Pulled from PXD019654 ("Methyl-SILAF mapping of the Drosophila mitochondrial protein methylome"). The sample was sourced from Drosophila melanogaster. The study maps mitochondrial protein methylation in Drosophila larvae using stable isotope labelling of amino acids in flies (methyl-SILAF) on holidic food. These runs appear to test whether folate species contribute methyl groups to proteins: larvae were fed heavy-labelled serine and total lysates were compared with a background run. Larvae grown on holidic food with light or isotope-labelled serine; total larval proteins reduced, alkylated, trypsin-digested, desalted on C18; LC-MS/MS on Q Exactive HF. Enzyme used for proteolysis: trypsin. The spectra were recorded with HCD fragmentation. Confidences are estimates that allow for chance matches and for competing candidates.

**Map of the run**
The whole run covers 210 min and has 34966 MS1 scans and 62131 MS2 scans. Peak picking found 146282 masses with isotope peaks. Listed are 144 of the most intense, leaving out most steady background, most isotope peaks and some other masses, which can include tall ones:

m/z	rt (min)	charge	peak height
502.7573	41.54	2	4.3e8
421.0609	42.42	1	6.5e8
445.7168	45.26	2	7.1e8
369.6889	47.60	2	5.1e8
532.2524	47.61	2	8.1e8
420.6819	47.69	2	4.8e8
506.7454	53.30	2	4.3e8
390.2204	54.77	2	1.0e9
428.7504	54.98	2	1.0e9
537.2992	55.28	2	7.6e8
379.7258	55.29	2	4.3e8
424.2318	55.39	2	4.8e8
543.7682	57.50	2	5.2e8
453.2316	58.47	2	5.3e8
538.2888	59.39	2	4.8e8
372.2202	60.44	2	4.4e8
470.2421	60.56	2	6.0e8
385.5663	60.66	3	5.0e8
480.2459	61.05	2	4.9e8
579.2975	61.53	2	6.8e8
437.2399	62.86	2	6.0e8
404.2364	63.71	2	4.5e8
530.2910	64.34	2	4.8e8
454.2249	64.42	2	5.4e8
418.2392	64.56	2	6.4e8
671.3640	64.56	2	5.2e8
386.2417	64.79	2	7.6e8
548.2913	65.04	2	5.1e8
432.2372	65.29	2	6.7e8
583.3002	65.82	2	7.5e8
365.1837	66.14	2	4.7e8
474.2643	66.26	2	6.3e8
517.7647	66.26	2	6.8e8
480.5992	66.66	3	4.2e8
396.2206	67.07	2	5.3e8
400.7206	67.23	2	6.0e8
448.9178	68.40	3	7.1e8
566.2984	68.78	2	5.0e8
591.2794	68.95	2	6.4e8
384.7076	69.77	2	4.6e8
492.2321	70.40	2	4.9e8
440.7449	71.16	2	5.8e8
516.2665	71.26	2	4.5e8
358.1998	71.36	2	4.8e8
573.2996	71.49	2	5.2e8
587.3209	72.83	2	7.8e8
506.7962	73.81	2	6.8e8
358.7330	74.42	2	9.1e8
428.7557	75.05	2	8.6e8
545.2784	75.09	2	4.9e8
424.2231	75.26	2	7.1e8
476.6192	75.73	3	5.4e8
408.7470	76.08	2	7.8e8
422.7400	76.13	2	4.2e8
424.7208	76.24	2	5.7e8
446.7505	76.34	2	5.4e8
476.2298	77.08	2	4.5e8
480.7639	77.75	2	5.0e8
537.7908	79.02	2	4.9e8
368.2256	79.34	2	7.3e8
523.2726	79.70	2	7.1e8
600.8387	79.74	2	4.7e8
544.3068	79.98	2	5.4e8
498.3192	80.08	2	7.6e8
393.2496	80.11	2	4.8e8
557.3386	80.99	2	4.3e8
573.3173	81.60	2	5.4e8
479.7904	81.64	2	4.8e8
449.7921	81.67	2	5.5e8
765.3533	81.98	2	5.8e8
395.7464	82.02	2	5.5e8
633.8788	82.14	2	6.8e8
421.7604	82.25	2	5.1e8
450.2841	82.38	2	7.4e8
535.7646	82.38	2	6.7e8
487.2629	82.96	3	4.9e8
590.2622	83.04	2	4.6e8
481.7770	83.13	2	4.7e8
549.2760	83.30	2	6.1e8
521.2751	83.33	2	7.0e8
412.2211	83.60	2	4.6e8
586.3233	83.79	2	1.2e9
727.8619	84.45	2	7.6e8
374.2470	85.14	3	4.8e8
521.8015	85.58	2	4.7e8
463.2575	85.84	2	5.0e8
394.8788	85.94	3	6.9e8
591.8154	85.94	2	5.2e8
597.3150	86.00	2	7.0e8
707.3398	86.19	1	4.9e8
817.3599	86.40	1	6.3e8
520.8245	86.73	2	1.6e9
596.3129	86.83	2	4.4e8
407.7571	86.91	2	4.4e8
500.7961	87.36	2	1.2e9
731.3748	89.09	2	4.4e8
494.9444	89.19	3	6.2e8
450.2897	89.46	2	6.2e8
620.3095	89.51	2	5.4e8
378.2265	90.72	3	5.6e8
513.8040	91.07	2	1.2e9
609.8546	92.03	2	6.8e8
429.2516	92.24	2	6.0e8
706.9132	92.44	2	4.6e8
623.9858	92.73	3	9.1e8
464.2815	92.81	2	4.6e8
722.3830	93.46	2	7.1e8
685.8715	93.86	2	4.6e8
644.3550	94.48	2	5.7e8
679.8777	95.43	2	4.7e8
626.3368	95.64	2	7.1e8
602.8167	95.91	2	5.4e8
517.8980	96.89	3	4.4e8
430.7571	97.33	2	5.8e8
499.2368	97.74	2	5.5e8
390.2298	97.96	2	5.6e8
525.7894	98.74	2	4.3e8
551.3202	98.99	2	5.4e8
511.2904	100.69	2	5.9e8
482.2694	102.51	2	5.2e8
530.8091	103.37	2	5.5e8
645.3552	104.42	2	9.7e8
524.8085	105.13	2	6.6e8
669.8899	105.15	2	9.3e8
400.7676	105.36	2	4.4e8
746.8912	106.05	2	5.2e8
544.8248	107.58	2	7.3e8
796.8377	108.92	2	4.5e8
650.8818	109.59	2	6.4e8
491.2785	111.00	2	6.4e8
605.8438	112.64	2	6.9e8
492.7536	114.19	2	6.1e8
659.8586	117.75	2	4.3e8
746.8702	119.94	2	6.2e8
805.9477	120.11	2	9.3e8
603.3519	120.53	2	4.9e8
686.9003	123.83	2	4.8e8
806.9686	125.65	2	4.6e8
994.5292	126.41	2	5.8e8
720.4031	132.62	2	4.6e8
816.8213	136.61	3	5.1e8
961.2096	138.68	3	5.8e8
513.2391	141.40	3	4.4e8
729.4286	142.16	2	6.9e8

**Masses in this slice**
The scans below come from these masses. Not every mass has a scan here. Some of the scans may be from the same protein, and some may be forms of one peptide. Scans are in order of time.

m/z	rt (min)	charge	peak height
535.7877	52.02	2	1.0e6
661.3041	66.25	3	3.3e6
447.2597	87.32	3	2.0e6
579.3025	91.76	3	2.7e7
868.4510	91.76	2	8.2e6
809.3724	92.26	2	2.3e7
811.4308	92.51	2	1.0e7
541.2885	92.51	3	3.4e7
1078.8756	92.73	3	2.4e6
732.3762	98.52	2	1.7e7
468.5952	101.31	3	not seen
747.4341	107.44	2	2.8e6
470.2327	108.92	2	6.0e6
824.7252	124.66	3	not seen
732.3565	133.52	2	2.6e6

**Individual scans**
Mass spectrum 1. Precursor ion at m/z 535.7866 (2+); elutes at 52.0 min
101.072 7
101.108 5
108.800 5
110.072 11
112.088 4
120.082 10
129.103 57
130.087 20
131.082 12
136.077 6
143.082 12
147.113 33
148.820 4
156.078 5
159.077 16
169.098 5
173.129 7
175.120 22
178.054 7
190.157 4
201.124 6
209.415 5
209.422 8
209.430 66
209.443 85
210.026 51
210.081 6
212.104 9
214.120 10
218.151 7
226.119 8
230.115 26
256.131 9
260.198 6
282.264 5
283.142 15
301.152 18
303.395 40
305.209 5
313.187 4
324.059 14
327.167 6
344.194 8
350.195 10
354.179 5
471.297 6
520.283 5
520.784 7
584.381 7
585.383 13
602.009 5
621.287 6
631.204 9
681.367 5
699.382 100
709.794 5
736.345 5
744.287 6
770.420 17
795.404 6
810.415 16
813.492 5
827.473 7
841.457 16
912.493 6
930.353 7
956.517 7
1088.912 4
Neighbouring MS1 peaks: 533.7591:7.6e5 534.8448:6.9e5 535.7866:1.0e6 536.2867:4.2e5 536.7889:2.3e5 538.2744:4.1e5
Candidate peptides:
- ASAAAVGVGDPR, strong
Peak labels: 112.088 [imm(R-NH3)], 131.082 [a2], 159.077 [b2], 175.120 [y1], 212.104 [b3-H2O], 214.120 [int. AAA], 230.115 [b3], 283.142 [b4-H2O], 301.152 [b4], 313.187 [int. AAAV], 350.195 [y7^2+], 354.179 [b5-H2O], 681.367 [y7-H2O], 699.382 [y7], 770.420 [y8], 841.457 [y9], 912.493 [y10]

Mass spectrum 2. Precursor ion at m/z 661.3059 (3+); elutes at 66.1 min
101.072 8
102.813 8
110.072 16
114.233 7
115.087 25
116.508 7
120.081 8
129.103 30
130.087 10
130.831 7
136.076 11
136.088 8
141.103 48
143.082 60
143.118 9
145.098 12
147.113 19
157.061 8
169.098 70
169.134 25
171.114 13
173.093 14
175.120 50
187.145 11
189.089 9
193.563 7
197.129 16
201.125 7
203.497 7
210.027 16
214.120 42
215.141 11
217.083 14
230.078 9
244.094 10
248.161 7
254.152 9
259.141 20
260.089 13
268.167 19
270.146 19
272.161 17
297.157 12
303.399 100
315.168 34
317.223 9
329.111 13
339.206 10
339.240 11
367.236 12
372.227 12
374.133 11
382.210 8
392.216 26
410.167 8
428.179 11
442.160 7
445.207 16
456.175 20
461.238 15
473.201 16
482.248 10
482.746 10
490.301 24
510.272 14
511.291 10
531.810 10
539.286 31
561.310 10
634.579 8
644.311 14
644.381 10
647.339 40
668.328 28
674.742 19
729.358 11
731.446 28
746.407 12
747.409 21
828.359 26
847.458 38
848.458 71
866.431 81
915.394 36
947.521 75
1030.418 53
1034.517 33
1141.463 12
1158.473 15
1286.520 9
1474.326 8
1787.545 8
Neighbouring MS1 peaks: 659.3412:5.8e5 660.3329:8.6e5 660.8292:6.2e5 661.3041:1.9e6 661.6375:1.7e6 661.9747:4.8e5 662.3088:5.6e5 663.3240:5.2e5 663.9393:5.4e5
Candidate peptides: not identified
Some peaks fit a peptide that may have been co-isolated: SGDNVTVSVENAK/2 at m/z 660.33, with 147.113 [y1], 260.089 [b3], 374.133 [b4], 461.238 [y4], 473.201 [b5], 647.339 [y6], 746.407 [y7]

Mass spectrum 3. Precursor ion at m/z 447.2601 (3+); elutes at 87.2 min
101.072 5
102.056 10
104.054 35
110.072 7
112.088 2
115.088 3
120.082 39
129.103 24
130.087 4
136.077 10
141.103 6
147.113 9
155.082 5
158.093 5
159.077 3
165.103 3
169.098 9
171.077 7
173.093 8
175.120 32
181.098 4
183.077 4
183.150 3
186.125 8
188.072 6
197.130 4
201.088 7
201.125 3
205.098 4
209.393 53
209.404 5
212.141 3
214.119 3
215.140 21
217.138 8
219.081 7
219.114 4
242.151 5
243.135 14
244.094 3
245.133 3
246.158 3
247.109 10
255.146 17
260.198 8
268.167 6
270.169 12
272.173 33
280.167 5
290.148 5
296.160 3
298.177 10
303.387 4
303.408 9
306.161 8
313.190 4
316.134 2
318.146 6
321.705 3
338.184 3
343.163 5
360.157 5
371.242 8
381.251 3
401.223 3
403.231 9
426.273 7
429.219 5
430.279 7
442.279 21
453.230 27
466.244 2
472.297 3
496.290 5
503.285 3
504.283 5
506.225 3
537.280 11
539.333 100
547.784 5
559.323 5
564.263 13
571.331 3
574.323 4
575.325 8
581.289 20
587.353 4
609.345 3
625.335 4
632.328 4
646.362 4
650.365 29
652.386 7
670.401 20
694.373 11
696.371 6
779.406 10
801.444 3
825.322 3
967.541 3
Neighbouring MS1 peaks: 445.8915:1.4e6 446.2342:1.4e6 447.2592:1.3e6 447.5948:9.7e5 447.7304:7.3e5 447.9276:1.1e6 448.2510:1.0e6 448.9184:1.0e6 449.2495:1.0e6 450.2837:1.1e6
Candidate peptides:
- MLKPTVMPAVPR, very strong
Peak labels: 104.054 [imm(M)], 112.088 [imm(R-NH3)], 158.093 [y1-NH3], 175.120 [y1], 186.125 [y3^2+], 217.138 [a2], 245.133 [b2], 255.146 [y2-NH3], 268.167 [int. PAV], 270.169 [y5^2+], 272.173 [y2], 280.167 [int. PTV-H2O], 298.177 [int. PTV], 371.242 [y3], 401.223 [b7^2+], 426.273 [int. KPTV], 429.219 [int. PTVM], 442.279 [y4], 539.333 [y5], 571.331 [b5], 574.323 [b11-H2O^2+], 652.386 [b6-H2O], 670.401 [b6], 801.444 [b7], 967.541 [y9]

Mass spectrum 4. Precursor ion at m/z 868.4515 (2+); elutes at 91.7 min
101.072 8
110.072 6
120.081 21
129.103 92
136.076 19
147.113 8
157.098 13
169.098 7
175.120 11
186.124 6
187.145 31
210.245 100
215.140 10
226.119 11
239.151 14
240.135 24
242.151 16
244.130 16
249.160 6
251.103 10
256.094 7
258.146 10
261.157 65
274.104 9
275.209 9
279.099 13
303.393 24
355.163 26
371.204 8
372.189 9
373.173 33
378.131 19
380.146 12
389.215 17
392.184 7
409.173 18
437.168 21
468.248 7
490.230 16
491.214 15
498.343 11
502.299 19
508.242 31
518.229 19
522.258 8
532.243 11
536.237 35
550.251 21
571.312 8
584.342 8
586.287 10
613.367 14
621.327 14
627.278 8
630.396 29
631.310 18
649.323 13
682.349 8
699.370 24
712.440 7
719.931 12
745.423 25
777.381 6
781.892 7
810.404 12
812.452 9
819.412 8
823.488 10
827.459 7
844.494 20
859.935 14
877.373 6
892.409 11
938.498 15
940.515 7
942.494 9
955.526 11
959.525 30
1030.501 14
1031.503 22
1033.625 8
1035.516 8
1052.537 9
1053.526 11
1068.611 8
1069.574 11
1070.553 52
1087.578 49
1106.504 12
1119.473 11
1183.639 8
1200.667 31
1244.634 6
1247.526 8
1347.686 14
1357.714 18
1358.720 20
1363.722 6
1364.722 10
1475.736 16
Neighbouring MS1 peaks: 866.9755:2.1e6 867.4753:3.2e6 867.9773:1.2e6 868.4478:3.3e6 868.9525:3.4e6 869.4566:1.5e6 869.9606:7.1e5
Candidate peptides:
- VGTDYIQDVDKLQKN, very strong
Peak labels: 101.072 [imm(Q)], 129.103 [a2], 136.076 [imm(Y)], 157.098 [b2], 240.135 [b3-H2O], 242.151 [int. IQ], 244.130 [y2-NH3], 251.103 [int. DY-CO], 256.094 [int. GTD-H2O], 258.146 [b3], 261.157 [y2], 274.104 [int. GTD], 279.099 [int. DY], 355.163 [b4-H2O], 371.204 [y3-H2O], 372.189 [y3-NH3], 373.173 [b4], 380.146 [int. TDY], 389.215 [y3], 392.184 [int. DYI], 437.168 [int. GTDY], 498.343 [int. KLQK], 502.299 [y4], 508.242 [a5], 518.229 [b5-H2O], 536.237 [b5], 613.367 [y5-NH3], 621.327 [a6], 630.396 [y5], 631.310 [b6-H2O], 649.323 [b6], 745.423 [y6], 777.381 [b7], 781.892 [y13-NH3^2+], 810.404 [y14-NH3^2+], 827.459 [y7-NH3], 844.494 [y7], 859.935 [parent-NH3^2+], 892.409 [b8], 942.494 [y8-NH3], 959.525 [y8], 1069.574 [y9-H2O], 1070.553 [y9-NH3], 1087.578 [y9], 1106.504 [b10], 1183.639 [y10-NH3], 1200.667 [y10], 1347.686 [b12], 1363.722 [y11], 1364.722 [y11 M+1], 1475.736 [b13]

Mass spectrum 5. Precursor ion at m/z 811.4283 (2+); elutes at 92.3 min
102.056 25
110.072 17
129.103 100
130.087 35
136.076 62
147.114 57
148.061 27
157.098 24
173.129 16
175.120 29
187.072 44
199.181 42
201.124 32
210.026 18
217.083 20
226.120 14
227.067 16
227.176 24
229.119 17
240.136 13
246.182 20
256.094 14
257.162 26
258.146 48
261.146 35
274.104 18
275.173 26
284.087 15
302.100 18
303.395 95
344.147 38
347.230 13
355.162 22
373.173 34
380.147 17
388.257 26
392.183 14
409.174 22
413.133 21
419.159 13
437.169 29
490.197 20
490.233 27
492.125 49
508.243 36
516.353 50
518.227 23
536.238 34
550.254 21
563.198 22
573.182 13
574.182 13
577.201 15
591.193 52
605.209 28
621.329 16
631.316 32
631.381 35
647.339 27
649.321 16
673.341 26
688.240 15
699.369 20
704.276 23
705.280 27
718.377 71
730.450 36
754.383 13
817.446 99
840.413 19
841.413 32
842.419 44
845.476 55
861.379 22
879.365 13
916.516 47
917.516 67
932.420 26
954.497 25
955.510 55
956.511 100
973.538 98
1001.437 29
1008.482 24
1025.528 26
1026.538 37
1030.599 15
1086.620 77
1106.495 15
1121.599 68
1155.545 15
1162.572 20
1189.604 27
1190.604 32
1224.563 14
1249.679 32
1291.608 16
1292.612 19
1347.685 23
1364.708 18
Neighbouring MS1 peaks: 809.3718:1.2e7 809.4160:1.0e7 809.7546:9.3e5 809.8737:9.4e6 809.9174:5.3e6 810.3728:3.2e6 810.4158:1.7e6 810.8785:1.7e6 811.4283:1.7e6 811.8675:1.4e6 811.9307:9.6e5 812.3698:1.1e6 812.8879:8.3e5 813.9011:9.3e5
Relative to scan 4, this peptide measures about 114.05 Da lighter. Recurring here: scan 4's b2, b3, b4, b5, b6, b10 and b12. Shifted by that mass: scan 4's y2 to 147.114 (y1 here), y3 to 275.173 (y2 here), y4 to 388.257 (y3 here), y5 to 516.353 (y4 here), y6 to 631.381 (y5 here).
Candidate peptides:
- VGTDYIQDVDKLQK, very strong
Peak labels: 129.103 [a2], 130.087 [y1-NH3], 136.076 [imm(Y)], 147.114 [y1], 157.098 [b2], 240.136 [b3-H2O], 256.094 [int. GTD-H2O], 257.162 [y2-H2O], 258.146 [b3], 274.104 [int. GTD], 275.173 [y2], 355.162 [b4-H2O], 373.173 [b4], 380.147 [int. TDY], 388.257 [y3], 392.183 [int. DYI], 437.169 [int. GTDY], 508.243 [a5], 516.353 [y4], 518.227 [b5-H2O], 536.238 [b5], 621.329 [a6], 631.316 [b6-H2O], 631.381 [y5], 649.321 [b6], 730.450 [y6], 845.476 [y7], 956.511 [y8-NH3], 973.538 [y8], 1086.620 [y9], 1106.495 [b10], 1249.679 [y10], 1347.685 [b12], 1364.708 [y11]

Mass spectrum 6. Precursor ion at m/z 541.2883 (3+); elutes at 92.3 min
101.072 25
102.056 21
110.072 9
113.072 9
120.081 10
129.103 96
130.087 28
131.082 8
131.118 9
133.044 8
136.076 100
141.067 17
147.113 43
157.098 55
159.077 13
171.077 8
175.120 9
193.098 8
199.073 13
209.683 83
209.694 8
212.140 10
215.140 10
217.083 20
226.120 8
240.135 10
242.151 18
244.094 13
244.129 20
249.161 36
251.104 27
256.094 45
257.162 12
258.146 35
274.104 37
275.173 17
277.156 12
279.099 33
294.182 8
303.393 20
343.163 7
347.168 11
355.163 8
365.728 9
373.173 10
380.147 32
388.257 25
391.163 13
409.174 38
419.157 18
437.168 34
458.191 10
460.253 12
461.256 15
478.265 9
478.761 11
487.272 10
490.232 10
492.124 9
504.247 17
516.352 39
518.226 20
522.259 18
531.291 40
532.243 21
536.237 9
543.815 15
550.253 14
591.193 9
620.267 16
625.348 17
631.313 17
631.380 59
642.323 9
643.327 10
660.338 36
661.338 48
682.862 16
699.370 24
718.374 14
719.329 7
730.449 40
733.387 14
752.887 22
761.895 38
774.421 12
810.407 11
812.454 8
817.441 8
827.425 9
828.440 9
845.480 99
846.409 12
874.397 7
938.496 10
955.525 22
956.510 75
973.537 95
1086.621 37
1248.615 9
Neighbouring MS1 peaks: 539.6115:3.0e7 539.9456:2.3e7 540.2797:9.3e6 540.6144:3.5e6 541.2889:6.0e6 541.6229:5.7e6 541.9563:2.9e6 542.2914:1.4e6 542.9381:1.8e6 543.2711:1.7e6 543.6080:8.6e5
Same neutral mass as scan 5, at another charge and at about the same time. Shared peaks include that scan's y2, y3, y4, y5, y6, y7, y8 and y9.
Candidate peptides:
- VGTDYIQDVDKLQK, very strong
Peak labels: 101.072 [imm(Q)], 129.103 [a2], 130.087 [y1-NH3], 131.082 [int. GT-CO], 136.076 [imm(Y)], 141.067 [int. GT-H2O], 147.113 [y1], 157.098 [b2], 159.077 [int. GT], 199.073 [int. TD-H2O], 217.083 [int. TD], 240.135 [b3-H2O], 242.151 [int. IQ], 244.094 [int. QD], 244.129 [int. DK], 249.161 [int. YI-CO], 251.104 [int. DY-CO], 256.094 [int. GTD-H2O], 257.162 [y2-H2O], 258.146 [b3], 274.104 [int. GTD], 275.173 [y2], 277.156 [int. YI], 279.099 [int. DY], 343.163 [int. QDV], 355.163 [b4-H2O], 365.728 [y6^2+], 373.173 [b4], 380.147 [int. TDY], 388.257 [y3], 437.168 [int. GTDY], 458.191 [int. QDVD], 478.265 [y8-H2O^2+], 478.761 [y8-NH3^2+], 487.272 [y8^2+], 516.352 [y4], 518.226 [b5-H2O], 536.237 [b5], 543.815 [y9^2+], 625.348 [y10^2+], 631.313 [b6-H2O], 631.380 [y5], 682.862 [y11^2+], 730.449 [y6], 733.387 [y12^2+], 752.887 [y13-H2O^2+], 761.895 [y13^2+], 845.480 [y7], 874.397 [b8-H2O], 955.525 [y8-H2O], 956.510 [y8-NH3], 973.537 [y8], 1086.621 [y9]

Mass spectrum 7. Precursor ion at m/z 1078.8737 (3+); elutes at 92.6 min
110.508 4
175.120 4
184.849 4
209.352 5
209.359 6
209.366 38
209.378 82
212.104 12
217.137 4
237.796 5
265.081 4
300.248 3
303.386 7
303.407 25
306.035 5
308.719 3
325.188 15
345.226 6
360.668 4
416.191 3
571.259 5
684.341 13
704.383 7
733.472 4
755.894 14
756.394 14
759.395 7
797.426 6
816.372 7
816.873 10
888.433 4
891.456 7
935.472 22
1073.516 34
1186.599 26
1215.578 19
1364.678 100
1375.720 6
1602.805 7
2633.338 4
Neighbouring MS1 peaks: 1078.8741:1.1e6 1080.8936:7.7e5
Candidate peptides: no peptide assigned

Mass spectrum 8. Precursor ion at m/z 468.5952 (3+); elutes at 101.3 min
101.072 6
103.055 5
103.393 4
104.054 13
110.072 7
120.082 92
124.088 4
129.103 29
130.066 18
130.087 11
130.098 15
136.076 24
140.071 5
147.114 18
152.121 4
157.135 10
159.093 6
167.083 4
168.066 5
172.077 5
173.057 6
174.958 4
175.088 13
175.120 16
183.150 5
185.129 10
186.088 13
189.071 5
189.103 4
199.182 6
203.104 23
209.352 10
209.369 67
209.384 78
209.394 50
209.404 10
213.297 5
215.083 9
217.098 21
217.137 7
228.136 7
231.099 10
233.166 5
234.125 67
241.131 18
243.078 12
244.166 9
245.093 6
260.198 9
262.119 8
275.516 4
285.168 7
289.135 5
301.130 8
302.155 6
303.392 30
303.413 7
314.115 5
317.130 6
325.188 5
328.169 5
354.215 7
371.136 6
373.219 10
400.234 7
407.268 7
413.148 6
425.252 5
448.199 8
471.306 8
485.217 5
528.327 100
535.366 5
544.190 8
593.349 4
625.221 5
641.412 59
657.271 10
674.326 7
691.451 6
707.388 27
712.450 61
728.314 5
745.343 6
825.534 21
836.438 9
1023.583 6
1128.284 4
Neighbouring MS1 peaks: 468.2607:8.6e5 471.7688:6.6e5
Candidate peptides:
- NFGAGMLALGARPK picked at isotope +1, very strong
Peak labels: 104.054 [imm(M)], 120.082 [imm(F)], 129.103 [y1-H2O], 130.087 [y1-NH3], 147.114 [y1], 186.088 [int. GAG], 234.125 [a2], 244.166 [y2], 245.093 [b2-NH3], 262.119 [b2], 285.168 [int. GAR], 301.130 [b3-H2O], 302.155 [int. GML], 317.130 [int. GAGM], 471.306 [y4], 528.327 [y5], 641.412 [y6], 712.450 [y7], 745.343 [b8-NH3], 825.534 [y8]

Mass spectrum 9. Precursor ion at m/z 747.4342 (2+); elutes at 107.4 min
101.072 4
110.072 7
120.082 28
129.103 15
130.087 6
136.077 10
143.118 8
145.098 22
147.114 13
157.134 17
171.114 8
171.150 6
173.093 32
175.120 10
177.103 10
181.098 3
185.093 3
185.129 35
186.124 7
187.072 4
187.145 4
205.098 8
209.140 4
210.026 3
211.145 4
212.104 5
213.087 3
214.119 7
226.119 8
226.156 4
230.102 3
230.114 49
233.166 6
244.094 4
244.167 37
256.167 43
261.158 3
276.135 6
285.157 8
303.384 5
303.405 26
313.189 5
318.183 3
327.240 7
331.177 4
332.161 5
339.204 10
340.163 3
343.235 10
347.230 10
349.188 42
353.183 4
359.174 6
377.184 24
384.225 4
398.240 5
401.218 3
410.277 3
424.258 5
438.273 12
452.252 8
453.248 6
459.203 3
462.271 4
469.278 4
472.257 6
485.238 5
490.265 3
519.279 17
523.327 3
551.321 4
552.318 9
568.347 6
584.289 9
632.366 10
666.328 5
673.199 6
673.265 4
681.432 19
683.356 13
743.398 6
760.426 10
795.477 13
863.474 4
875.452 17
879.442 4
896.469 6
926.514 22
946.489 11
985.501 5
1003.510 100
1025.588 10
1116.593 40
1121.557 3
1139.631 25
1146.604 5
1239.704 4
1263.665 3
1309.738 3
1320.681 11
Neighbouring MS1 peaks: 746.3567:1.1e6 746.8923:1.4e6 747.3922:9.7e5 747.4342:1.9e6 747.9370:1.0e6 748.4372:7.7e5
Candidate peptides:
- ALAVNVMNPQIVPK, very strong
Peak labels: 101.072 [imm(Q)], 129.103 [y1-H2O], 130.087 [y1-NH3], 147.114 [y1], 157.134 [a2], 185.129 [b2], 226.156 [y2-H2O], 244.167 [y2], 256.167 [b3], 285.157 [int. AVN], 313.189 [int. VNV], 339.204 [int. PQI], 340.163 [int. NPQ], 343.235 [y3], 384.225 [int. AVNV], 398.240 [y7^2+], 438.273 [int. PQIV], 452.252 [b5-NH3], 453.248 [int. NPQI], 459.203 [int. NVMN], 469.278 [b5], 551.321 [b6-NH3], 568.347 [b6], 681.432 [y6], 795.477 [y7], 926.514 [y8], 1025.588 [y9], 1139.631 [y10], 1309.738 [y12]

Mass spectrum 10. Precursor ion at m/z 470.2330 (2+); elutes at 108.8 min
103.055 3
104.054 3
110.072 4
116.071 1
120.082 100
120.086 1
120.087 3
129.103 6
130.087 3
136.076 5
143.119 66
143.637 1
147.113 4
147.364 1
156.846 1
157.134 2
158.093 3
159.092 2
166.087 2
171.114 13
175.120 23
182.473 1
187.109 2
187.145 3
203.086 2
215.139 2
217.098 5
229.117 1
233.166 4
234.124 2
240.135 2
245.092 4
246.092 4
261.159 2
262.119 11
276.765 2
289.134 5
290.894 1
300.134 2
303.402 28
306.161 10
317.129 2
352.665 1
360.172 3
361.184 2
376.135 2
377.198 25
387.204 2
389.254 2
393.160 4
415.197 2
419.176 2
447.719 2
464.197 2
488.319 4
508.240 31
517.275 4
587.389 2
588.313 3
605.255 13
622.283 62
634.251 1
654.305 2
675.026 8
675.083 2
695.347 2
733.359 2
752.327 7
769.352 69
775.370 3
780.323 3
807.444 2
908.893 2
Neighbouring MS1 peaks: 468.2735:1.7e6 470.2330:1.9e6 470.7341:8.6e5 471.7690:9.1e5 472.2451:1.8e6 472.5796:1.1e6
Candidate peptides:
- GLFNMAMR, very strong
Peak labels: 104.054 [imm(M)], 120.082 [imm(F)], 143.119 [a2], 158.093 [y1-NH3], 171.114 [b2], 175.120 [y1], 203.086 [int. MA], 233.166 [int. LF-CO], 234.124 [int. FN-CO], 246.092 [int. NM], 261.159 [int. LF], 262.119 [int. FN], 289.134 [y2-NH3], 306.161 [y2], 317.129 [int. NMA], 360.172 [y3-NH3], 377.198 [y3], 393.160 [int. FNM], 415.197 [b4-NH3], 464.197 [int. FNMA], 508.240 [y4], 605.255 [y5-NH3], 622.283 [y5], 752.327 [y6-NH3], 769.352 [y6]

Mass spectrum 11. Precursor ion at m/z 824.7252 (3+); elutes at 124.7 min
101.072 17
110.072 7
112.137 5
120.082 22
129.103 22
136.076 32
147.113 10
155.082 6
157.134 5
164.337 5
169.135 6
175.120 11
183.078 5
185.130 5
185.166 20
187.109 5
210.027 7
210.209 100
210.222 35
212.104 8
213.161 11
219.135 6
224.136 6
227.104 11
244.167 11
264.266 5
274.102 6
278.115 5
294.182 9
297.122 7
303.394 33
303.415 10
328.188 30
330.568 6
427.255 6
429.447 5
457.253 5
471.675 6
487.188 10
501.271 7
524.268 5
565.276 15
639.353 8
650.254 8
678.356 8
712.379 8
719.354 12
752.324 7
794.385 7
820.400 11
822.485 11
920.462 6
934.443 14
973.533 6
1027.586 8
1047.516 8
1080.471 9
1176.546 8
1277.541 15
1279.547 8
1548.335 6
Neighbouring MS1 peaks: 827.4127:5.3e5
Candidate peptides:
- LVDVPEMEYFANQNTGEVC(+57.02)VR picked at isotope +2, strong
Peak labels: 101.072 [imm(Q)], 120.082 [imm(F)], 136.076 [imm(Y)], 175.120 [y1], 185.166 [a2], 213.161 [b2], 328.188 [b3], 427.255 [b4], 487.188 [int. PEME], 650.254 [int. PEMEY], 719.354 [y6], 820.400 [y7], 934.443 [y8], 1176.546 [y10]

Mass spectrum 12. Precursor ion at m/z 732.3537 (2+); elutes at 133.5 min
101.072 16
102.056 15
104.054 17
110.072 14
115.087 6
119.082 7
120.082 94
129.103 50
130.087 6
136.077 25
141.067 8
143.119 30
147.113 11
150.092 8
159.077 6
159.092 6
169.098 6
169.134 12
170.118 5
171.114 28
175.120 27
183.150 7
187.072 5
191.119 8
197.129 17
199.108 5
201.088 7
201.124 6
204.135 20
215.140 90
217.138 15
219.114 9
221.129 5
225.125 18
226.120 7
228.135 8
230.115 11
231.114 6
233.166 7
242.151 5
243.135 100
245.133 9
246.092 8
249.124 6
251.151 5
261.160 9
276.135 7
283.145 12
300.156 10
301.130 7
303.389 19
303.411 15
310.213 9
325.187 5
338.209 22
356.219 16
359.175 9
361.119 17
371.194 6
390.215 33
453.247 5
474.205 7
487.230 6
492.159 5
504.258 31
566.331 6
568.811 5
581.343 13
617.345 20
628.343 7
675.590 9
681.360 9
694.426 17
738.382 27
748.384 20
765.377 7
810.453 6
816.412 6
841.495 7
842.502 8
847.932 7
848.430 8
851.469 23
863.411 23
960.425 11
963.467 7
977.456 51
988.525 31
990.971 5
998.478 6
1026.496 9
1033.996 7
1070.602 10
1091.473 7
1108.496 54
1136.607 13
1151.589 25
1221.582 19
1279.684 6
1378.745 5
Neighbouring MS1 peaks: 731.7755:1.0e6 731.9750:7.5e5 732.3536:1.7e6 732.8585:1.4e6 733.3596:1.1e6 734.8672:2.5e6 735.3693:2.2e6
Candidate peptides:
- ELIMNDMLNWGK, strong
Peak labels: 102.056 [a1], 104.054 [imm(M)], 129.103 [y1-H2O], 130.087 [y1-NH3], 147.113 [y1], 159.092 [imm(W)], 204.135 [y2], 215.140 [a2], 225.125 [b2-H2O], 243.135 [b2], 338.209 [b3-H2O], 356.219 [b3], 359.175 [int. IMN], 361.119 [int. MND], 390.215 [y3], 474.205 [int. IMND], 487.230 [y4-NH3], 492.159 [int. MNDM], 504.258 [y4], 617.345 [y5], 748.384 [y6], 863.411 [y7], 960.425 [y8-NH3], 977.456 [y8], 1091.473 [y9-NH3], 1108.496 [y9], 1221.582 [y10]

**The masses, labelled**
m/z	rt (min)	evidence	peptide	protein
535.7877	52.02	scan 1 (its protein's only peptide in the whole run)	ASAAAVGVGDPR	tay (rests on one peptide)
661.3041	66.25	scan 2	unknown	-
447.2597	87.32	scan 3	MLKPTVMPAVPR	ACSL1
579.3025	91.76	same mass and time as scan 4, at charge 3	VGTDYIQDVDKLQKN	GEO09659p1 (Q6NP72)
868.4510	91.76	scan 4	VGTDYIQDVDKLQKN	GEO09659p1 (Q6NP72)
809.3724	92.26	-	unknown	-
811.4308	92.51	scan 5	VGTDYIQDVDKLQK	GEO09659p1 (Q6NP72)
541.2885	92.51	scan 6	VGTDYIQDVDKLQK	GEO09659p1 (Q6NP72)
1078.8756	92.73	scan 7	unknown	-
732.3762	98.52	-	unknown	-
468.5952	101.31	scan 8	NFGAGMLALGARPK picked at isotope +1	ACSL1
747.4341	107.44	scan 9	ALAVNVMNPQIVPK	GEO09659p1 (Q6NP72)
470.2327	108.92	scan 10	GLFNMAMR	ACSL1
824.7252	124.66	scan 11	LVDVPEMEYFANQNTGEVC(+57.02)VR picked at isotope +2	ACSL1
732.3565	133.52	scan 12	ELIMNDMLNWGK	ACSL1

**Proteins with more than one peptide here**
- Scans 3, 8, 10, 11 and 12: 5 peptides of Long-chain-fatty-acid--CoA ligase (ACSL1, Q9VVT8). These scans cover residues 145-158, 363-374, 395-402, 498-518 and 639-650 of its 704 residues.
- Scans 4, 5, 6 and 9: 3 peptides of GEO09659p1 (Dmel\CG13220, Q6NP72). These scans cover residues 41-54 and 139-153 of its 153 residues.